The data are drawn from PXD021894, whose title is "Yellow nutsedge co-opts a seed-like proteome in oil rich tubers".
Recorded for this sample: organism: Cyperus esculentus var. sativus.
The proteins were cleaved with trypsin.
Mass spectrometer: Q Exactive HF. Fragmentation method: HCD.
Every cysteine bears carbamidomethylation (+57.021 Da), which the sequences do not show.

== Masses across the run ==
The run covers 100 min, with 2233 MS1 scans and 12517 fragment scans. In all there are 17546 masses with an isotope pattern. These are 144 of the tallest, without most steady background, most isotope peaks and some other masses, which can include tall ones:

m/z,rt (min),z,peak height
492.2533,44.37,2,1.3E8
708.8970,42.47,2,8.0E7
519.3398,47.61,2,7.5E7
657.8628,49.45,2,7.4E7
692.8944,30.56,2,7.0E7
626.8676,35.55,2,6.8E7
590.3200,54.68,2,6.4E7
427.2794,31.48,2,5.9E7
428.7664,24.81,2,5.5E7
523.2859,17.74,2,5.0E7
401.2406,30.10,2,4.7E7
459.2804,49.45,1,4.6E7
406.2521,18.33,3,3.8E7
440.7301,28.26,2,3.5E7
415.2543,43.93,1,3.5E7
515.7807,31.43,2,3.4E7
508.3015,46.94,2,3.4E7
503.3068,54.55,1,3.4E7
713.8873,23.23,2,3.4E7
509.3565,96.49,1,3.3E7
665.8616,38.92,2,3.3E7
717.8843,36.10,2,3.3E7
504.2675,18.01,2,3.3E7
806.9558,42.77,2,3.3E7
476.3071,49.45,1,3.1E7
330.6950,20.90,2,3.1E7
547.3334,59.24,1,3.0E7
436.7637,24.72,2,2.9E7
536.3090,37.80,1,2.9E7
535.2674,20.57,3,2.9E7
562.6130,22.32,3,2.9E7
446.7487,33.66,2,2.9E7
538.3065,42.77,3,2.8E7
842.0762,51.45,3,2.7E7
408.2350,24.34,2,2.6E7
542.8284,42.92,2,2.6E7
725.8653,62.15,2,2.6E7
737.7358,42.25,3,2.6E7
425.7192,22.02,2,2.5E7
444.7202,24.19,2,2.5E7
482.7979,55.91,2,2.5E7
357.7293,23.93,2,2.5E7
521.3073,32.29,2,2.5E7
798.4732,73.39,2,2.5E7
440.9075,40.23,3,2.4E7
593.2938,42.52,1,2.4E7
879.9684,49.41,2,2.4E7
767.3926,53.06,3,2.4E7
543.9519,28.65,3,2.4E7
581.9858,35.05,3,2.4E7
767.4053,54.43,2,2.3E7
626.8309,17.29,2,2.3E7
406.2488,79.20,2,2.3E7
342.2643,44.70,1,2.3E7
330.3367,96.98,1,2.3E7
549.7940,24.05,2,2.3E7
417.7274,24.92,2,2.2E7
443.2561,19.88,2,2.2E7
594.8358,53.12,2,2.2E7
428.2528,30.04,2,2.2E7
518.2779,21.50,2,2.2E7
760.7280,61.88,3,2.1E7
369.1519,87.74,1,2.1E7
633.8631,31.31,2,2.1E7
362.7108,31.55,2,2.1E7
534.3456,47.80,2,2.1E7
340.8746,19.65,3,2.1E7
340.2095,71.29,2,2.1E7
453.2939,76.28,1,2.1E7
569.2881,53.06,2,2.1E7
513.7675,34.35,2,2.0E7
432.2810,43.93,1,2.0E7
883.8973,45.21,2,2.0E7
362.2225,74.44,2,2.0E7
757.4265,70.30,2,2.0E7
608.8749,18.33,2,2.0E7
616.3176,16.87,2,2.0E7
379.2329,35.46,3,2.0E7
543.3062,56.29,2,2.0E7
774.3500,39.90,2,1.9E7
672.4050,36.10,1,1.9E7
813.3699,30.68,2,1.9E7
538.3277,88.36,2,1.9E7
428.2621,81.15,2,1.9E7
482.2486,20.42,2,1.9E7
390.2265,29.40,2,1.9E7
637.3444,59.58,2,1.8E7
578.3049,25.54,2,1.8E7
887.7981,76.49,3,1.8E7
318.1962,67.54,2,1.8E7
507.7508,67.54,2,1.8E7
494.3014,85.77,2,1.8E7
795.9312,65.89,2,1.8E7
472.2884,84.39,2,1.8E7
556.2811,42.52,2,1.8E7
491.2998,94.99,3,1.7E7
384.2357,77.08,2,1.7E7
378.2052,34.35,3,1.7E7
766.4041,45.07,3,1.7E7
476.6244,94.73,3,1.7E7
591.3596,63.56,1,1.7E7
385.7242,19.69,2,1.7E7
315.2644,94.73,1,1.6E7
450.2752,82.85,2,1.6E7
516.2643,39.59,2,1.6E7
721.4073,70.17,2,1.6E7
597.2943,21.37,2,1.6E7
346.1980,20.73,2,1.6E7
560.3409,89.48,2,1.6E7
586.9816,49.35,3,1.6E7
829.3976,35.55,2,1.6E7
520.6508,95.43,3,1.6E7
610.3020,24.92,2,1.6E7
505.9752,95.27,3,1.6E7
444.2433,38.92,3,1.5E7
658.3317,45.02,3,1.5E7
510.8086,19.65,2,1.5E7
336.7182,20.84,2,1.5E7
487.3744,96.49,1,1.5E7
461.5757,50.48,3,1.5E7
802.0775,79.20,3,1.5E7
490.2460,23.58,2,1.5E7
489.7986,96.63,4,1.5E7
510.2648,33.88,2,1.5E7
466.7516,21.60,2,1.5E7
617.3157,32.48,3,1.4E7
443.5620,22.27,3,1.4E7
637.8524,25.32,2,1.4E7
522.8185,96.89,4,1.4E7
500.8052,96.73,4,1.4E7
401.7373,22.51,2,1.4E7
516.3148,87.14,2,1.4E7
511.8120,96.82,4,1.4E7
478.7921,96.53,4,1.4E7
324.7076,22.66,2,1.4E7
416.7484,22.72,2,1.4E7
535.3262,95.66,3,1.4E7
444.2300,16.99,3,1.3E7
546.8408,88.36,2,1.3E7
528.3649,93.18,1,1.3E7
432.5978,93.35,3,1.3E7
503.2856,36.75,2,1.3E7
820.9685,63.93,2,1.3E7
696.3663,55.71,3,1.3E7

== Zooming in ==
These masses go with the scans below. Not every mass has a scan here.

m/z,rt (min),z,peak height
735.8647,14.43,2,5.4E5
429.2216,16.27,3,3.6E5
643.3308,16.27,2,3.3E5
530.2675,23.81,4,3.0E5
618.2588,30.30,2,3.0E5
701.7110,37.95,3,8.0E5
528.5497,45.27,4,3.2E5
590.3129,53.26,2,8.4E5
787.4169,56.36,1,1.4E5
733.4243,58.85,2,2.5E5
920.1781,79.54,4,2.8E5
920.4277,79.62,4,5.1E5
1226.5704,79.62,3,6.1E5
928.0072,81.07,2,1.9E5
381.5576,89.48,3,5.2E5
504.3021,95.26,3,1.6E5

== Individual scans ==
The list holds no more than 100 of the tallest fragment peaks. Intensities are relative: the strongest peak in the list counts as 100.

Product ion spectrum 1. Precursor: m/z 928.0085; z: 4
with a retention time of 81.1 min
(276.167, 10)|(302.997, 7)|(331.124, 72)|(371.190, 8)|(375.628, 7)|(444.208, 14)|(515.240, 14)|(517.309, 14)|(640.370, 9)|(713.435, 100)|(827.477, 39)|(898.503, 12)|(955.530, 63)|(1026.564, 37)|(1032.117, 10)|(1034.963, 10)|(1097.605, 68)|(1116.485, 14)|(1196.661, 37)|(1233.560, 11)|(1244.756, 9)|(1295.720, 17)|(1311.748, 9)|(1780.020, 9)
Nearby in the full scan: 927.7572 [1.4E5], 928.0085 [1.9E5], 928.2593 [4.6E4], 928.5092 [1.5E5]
First choice: TNDLAGDGTTTSVVLAQGLIAEGVKVVAAGANPVQITR at M+2
Assignment confidence: good
Labelled peaks:
  276.167 y2
  331.124 b3
  371.190 internal IAEG
  444.208 b4
  515.240 b5
  517.309 y4
  713.435 y6
  827.477 y7
  898.503 y8
  955.530 y9
  1026.564 y10
  1032.117 y21 2+
  1097.605 y11
  1116.485 b12-H2O
  1196.661 y12
  1233.560 b13
  1295.720 y13
  1780.020 y18

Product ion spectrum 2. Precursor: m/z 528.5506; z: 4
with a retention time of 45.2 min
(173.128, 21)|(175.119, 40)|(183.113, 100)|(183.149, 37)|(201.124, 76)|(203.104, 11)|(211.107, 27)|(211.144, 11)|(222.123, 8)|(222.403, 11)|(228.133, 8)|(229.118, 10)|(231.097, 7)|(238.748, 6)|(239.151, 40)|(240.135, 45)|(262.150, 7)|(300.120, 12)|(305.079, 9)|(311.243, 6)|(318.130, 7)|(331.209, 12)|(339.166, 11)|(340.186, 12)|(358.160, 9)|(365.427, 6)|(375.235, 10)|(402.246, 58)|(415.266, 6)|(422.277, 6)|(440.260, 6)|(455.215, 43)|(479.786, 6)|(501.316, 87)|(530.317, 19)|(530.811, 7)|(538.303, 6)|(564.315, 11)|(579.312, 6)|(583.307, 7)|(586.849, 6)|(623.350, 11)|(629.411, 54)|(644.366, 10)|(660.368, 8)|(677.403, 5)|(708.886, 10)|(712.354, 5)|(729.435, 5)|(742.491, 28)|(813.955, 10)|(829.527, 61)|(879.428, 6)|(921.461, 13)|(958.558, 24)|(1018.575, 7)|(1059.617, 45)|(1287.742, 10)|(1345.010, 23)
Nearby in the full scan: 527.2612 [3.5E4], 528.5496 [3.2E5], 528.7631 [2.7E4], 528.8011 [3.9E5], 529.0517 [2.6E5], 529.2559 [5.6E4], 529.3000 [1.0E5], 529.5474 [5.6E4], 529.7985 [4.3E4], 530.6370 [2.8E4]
First choice: EVQKPLEDITDSLKIAGVR
Assignment confidence: firm
Labelled peaks:
  175.119 y1
  201.124 a2
  211.107 b2-H2O
  228.133 internal AGV
  229.118 b2
  331.209 y3
  339.166 b3-H2O
  340.186 internal PLE
  358.160 internal LED
  402.246 y4
  422.277 y8 2+
  455.215 internal PLED
  479.786 y9 2+
  530.317 y10 2+
  564.315 b5-H2O
  586.849 y11 2+
  644.366 y12 2+
  677.403 b6-H2O
  708.886 y13 2+
  813.955 y15 2+
  921.461 b8-H2O
  958.558 y9
  1059.617 y10
  1287.742 y12

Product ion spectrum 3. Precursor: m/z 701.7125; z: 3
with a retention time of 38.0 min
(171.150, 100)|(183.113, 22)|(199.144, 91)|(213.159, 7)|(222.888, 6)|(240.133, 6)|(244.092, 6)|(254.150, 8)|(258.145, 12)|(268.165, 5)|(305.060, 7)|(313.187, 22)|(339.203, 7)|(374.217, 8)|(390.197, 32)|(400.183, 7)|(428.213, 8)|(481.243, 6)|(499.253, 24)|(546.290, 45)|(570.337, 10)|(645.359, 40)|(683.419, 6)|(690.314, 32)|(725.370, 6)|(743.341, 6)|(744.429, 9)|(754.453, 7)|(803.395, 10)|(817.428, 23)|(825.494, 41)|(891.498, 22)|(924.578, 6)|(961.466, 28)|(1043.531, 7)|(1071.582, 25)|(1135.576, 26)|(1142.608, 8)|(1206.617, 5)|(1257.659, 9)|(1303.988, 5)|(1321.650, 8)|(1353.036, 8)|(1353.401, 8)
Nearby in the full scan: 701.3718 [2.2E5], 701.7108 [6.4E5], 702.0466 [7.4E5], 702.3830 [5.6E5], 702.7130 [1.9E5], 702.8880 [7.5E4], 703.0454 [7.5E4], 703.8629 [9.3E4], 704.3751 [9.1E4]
First choice: VVISAPSKDAPM[Oxidation]FVVGVNEK
Assignment confidence: firm
Labelled peaks:
  171.150 a2
  199.144 b2
  213.159 internal VI
  244.092 internal NE
  258.145 y2-H2O
  313.187 internal PSK
  390.197 y3
  400.183 internal GVNE
  428.213 internal PSKD
  499.253 internal PSKDA
  546.290 y5
  645.359 y6
  725.370 y13 2+
  744.429 y7
  817.428 y15 2+
  891.498 y8
  1071.582 y10-CH4SO
  1135.576 y10
  1206.617 y11
  1257.659 y12-CH4SO
  1321.650 y12

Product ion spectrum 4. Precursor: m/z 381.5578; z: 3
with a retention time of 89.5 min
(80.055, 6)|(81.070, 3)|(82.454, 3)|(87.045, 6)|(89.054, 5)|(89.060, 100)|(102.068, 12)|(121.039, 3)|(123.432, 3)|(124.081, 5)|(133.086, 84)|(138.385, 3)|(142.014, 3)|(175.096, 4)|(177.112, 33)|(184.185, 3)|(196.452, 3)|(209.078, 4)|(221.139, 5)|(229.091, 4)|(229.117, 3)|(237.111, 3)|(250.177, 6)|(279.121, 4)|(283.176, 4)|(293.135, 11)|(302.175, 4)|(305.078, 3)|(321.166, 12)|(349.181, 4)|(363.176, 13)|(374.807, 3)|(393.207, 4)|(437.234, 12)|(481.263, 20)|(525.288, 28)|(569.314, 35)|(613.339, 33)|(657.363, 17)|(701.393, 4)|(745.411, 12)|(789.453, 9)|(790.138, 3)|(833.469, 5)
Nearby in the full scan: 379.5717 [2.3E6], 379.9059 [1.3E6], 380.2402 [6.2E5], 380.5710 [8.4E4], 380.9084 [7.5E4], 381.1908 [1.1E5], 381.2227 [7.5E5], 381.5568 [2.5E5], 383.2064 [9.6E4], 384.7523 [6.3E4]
First choice: no peptide assigned

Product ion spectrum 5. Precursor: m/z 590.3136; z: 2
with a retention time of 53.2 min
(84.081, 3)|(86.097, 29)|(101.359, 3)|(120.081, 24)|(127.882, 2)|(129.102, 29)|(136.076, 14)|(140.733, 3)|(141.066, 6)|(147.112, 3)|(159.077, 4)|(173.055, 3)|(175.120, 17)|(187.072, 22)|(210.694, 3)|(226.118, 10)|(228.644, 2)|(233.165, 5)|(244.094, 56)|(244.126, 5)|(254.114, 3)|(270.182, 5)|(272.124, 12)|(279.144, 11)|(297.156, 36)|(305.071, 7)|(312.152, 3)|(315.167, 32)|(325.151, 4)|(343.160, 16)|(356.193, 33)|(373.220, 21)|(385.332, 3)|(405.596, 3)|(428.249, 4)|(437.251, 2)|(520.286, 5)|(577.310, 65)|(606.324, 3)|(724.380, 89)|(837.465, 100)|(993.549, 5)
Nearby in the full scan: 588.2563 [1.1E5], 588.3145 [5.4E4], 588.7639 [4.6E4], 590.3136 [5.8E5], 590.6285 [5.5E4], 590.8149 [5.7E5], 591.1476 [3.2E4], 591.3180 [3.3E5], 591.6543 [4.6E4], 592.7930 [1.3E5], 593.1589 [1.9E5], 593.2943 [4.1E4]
First choice: ADGVLFGFPTR
Assignment confidence: tentative
Other contenders: ADGVIFGFPTR - tentative
The sequence fits with Ile and with Leu.
Labelled peaks (first sequence):
  86.097 immonium L/I
  120.081 immonium F
  159.077 a2
  173.055 internal DG
  175.120 y1
  187.072 b2
  244.094 b3
  270.182 internal GVL
  272.124 internal DGV
  315.167 a4
  325.151 b4-H2O
  343.160 b4
  356.193 y3-NH3
  373.220 y3
  520.286 y4
  577.310 y5
  724.380 y6
  837.465 y7
  993.549 y9

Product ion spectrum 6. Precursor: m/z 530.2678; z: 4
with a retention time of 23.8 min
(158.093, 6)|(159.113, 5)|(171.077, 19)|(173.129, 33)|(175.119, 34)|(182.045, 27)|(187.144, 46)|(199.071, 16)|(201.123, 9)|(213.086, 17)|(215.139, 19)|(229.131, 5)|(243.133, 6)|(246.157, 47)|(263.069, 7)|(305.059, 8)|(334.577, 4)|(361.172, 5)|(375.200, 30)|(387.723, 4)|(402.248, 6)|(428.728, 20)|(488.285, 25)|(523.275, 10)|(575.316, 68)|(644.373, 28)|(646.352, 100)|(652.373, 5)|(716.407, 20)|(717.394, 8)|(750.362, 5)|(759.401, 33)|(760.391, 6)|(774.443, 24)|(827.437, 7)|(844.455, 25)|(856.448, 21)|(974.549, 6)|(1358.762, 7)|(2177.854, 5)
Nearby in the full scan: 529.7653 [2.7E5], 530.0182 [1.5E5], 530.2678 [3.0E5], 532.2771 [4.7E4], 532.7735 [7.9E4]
First choice: DM[Oxidation]AERGHSLESIKASIEAR at M+2
Assignment confidence: firm
Labelled peaks:
  158.093 y1-NH3
  173.129 internal SL-CO
  175.119 y1
  199.071 b2-CH4SO
  201.123 internal SL
  215.139 internal LE-CO
  229.131 y2-NH3
  243.133 internal LE
  246.157 y2
  263.069 b2
  375.200 y3
  387.723 y7 2+
  488.285 y4
  575.316 y5
  646.352 y6
  652.373 y12 2+
  774.443 y7
  974.549 y9

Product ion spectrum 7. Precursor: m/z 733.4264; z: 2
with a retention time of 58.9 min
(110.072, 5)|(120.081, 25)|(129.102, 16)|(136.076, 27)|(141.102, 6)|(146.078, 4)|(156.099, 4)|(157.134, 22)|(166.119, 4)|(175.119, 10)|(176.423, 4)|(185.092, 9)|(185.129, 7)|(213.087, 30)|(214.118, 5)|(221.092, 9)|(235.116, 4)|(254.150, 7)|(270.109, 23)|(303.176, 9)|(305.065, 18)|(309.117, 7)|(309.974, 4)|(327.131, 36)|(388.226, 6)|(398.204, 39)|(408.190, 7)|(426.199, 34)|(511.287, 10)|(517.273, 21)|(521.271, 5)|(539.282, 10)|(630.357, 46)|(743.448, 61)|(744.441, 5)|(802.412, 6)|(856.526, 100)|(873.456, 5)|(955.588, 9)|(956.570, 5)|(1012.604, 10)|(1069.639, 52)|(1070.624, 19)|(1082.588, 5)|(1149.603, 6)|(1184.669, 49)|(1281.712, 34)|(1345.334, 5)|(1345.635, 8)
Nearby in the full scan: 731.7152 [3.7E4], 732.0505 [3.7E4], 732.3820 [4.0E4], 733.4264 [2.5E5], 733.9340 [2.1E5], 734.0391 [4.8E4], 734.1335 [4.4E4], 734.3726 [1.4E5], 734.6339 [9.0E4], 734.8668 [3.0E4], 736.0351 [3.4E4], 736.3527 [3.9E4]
First choice: GLPEGGVLLLENVR
Assignment confidence: firm
Labelled peaks:
  175.119 y1
  214.118 internal GGV
  388.226 y3
  517.273 y4
  630.357 y5
  743.448 y6
  856.526 y7
  955.588 y8
  1012.604 y9
  1069.639 y10

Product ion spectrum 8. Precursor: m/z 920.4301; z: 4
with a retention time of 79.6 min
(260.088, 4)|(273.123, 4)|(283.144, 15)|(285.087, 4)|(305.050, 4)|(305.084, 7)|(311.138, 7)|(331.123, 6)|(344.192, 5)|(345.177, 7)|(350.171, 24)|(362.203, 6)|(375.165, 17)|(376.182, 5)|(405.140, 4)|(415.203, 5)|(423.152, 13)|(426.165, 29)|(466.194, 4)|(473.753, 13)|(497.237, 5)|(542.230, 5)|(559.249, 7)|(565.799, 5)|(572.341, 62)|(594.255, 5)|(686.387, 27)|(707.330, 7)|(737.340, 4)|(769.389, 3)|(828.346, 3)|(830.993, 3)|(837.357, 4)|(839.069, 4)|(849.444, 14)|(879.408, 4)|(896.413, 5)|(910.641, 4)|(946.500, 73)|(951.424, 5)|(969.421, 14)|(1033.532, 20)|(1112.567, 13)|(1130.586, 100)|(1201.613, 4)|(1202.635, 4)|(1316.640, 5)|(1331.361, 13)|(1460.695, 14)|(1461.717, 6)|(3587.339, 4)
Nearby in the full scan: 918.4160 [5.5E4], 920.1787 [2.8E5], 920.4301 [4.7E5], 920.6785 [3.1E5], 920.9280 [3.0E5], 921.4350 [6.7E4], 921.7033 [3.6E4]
First choice: SVYFDLEDIGNTTGQWDLYGSDAPSPYNPLQSK at M+1
Assignment confidence: tentative
Other contenders: SVYFDLEDLGNTTGQWDLYGSDAPSPYNPLQSK at M+1 - tentative; SVYFDLEDIGN[Deamidated]TTGQWDLYGSDAPSPYNPLQSK - speculative
Labelled peaks (first sequence):
  260.088 internal GSD
  283.144 internal YF-CO
  311.138 internal YF
  331.123 internal GSDA
  344.192 y3-H2O
  345.177 y3-NH3
  350.171 b3
  362.203 y3
  375.165 internal PYN
  423.152 internal YGSD
  426.165 internal YFD
  473.753 y8 2+
  497.237 b4
  559.249 internal PSPYN
  565.799 y10 2+
  572.341 y5
  594.255 b5-H2O
  686.387 y6
  849.444 y7
  946.500 y8
  969.421 b8
  1033.532 y9
  1112.567 y10-H2O
  1130.586 y10
  1201.613 y11
  1316.640 y12
  1460.695 y14

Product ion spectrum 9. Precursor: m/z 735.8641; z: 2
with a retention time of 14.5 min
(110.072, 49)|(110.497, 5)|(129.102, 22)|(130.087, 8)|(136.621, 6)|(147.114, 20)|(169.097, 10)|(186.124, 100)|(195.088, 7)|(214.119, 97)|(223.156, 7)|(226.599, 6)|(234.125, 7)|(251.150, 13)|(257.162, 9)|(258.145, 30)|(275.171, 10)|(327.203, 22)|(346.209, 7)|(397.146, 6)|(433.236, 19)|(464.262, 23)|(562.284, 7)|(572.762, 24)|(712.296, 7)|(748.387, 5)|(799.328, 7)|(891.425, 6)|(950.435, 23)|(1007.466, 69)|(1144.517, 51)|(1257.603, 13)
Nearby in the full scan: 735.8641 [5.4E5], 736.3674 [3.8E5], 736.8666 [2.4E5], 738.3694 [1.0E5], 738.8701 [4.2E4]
First choice: NVIHGSDSVDN[Deamidated]GKK
Assignment confidence: good
Labelled peaks:
  110.072 immonium H
  129.102 y1-H2O
  130.087 y1-NH3
  147.114 y1
  186.124 a2
  195.088 internal HG
  214.119 b2
  223.156 internal IH-CO
  251.150 internal IH
  327.203 b3
  397.146 internal HGSD
  464.262 b4
  562.284 y5
  572.762 y11 2+
  748.387 y7
  891.425 b9-H2O
  950.435 y9
  1007.466 y10
  1144.517 y11
  1257.603 y12

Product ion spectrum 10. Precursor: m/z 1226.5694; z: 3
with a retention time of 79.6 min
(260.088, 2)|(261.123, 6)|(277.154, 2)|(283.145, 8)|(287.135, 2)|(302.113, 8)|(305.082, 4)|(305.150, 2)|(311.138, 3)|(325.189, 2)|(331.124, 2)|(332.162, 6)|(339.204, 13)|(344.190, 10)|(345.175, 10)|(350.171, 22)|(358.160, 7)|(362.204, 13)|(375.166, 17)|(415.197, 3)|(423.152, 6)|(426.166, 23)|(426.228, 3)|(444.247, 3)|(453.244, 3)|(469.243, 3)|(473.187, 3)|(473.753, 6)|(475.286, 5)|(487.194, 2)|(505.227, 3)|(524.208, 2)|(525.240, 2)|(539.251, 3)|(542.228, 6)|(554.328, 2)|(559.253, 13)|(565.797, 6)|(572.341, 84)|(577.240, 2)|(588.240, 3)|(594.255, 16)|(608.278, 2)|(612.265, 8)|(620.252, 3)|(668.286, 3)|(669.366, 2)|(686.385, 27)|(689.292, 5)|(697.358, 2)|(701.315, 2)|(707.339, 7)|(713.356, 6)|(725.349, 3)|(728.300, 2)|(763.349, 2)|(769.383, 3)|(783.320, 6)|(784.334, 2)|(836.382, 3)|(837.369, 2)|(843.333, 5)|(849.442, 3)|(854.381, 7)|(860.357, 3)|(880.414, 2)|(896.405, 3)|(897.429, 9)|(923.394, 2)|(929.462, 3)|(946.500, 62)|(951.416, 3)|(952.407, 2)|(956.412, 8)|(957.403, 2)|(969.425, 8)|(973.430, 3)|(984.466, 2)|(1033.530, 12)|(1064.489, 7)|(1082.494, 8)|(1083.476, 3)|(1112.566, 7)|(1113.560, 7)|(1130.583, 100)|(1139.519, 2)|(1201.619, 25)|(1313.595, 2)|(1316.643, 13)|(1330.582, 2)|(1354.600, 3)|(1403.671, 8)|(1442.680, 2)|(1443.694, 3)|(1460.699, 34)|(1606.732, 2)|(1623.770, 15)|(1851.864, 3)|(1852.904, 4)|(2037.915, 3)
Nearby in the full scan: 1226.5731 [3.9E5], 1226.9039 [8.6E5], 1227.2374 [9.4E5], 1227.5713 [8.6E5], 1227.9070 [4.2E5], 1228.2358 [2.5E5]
First choice: SVYFDLEDLGNTTGQWDLYGSDAPSPYNPLQSK
Assignment confidence: firm
Labelled peaks:
  260.088 internal GSD
  261.123 internal PY
  277.154 internal LY
  283.145 internal YF-CO
  287.135 internal TGQ
  302.113 internal WD
  311.138 internal YF
  325.189 internal NPL
  331.124 internal GSDA
  332.162 b3-H2O
  339.204 internal PLQ
  344.190 y3-H2O
  345.175 y3-NH3
  350.171 b3
  358.160 internal DLE
  362.204 y3
  375.166 internal PYN
  415.197 internal WDL
  423.152 internal YGSD
  426.166 internal YFD
  453.244 internal NPLQ
  473.187 internal DLED
  473.753 y8 2+
  475.286 y4
  487.194 internal GQWD
  505.227 internal FDLE
  539.251 internal YFDL
  554.328 y5-H2O
  559.253 internal PSPYN
  565.797 y10 2+
  572.341 y5
  594.255 b5-H2O
  612.265 b5
  669.366 y6-NH3
  686.385 y6
  697.358 a6
  707.339 b6-H2O
  713.356 internal PYNPLQ
  725.349 b6
  836.382 b7-H2O
  849.442 y7
  854.381 b7
  929.462 y8-NH3
  946.500 y8
  951.416 b8-H2O
  969.425 b8
  1033.530 y9
  1064.489 b9-H2O
  1082.494 b9
  1112.566 y10-H2O
  1113.560 y10-NH3
  1130.583 y10
  1139.519 b10
  1201.619 y11
  1316.643 y12
  1354.600 b12
  1403.671 y13
  1442.680 y14-H2O
  1443.694 y14-NH3
  1460.699 y14
  1606.732 y15-NH3
  1623.770 y15
  1851.864 y17
  2037.915 y18

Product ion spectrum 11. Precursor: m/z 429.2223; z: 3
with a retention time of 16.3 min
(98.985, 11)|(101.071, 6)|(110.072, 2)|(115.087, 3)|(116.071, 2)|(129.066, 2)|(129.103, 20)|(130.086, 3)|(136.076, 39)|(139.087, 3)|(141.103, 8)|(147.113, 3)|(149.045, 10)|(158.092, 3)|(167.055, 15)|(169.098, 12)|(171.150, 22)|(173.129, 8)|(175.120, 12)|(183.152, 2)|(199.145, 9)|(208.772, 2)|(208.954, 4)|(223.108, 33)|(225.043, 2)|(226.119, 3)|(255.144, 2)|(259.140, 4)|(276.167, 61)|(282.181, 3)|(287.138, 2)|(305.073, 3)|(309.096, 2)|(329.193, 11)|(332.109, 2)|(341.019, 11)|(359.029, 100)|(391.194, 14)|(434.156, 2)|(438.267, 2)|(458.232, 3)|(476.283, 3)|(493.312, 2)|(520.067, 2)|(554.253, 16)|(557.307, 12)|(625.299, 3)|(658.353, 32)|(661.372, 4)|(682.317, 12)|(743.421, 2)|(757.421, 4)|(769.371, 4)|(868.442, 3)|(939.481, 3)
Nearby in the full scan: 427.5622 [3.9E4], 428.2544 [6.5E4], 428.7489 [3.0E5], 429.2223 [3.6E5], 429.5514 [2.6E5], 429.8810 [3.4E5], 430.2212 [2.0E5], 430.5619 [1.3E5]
First choice: KFVTQGAYDTR
Assignment confidence: firm
Labelled peaks:
  101.071 immonium Q
  136.076 immonium Y
  158.092 y1-NH3
  175.120 y1
  259.140 b2-NH3
  276.167 b2
  287.138 internal TQG
  391.194 y3
  476.283 b4
  554.253 y4
  625.299 y5
  661.372 b6
  682.317 y6

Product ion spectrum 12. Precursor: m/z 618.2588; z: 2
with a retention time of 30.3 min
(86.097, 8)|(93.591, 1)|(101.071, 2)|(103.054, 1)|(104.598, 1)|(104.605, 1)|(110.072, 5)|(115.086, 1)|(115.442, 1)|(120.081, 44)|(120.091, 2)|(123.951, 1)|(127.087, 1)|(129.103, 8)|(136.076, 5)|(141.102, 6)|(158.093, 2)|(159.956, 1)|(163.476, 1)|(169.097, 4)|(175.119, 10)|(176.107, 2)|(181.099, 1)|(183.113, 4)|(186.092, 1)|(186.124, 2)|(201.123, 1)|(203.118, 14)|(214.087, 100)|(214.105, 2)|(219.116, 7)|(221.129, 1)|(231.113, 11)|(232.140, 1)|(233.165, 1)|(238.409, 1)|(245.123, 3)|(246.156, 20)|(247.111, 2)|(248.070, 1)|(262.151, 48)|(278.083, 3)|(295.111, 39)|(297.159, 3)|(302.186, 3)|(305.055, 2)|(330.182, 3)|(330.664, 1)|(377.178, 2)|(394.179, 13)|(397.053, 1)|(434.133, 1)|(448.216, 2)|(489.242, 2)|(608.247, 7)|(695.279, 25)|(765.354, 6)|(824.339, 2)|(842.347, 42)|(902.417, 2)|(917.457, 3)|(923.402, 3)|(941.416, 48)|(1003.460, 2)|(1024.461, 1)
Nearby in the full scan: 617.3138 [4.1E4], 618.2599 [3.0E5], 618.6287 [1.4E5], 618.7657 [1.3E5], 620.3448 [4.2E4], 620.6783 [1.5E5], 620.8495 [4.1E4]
First choice: YMVFSCADSR
Assignment confidence: good
Labelled peaks:
  120.081 immonium F
  136.076 immonium Y
  158.093 y1-NH3
  175.119 y1
  245.123 y2-NH3
  248.070 internal SC
  262.151 y2
  295.111 b2
  377.178 y3
  394.179 b3
  434.133 internal SCAD
  448.216 y4
  608.247 y5
  695.279 y6
  824.339 y7-H2O
  842.347 y7
  923.402 y8-H2O
  941.416 y8

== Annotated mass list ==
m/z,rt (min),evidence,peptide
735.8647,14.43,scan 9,NVIHGSDSVDN[Deamidated]GKK
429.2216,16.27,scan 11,KFVTQGAYDTR
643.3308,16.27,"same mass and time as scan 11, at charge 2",KFVTQGAYDTR
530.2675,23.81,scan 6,DM[Oxidation]AERGHSLESIKASIEAR at M+2
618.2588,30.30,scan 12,YMVFSCADSR
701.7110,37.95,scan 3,VVISAPSKDAPM[Oxidation]FVVGVNEK
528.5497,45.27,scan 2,EVQKPLEDITDSLKIAGVR
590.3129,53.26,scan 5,ADGVLFGFPTR (I or L uncertain)
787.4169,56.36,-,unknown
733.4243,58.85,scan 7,GLPEGGVLLLENVR
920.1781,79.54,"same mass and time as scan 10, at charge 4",SVYFDLEDLGNTTGQWDLYGSDAPSPYNPLQSK
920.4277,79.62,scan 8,SVYFDLEDIGNTTGQWDLYGSDAPSPYNPLQSK at M+1 (I or L uncertain)
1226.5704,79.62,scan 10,SVYFDLEDLGNTTGQWDLYGSDAPSPYNPLQSK
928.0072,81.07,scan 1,TNDLAGDGTTTSVVLAQGLIAEGVKVVAAGANPVQITR at M+2
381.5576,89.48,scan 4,unknown
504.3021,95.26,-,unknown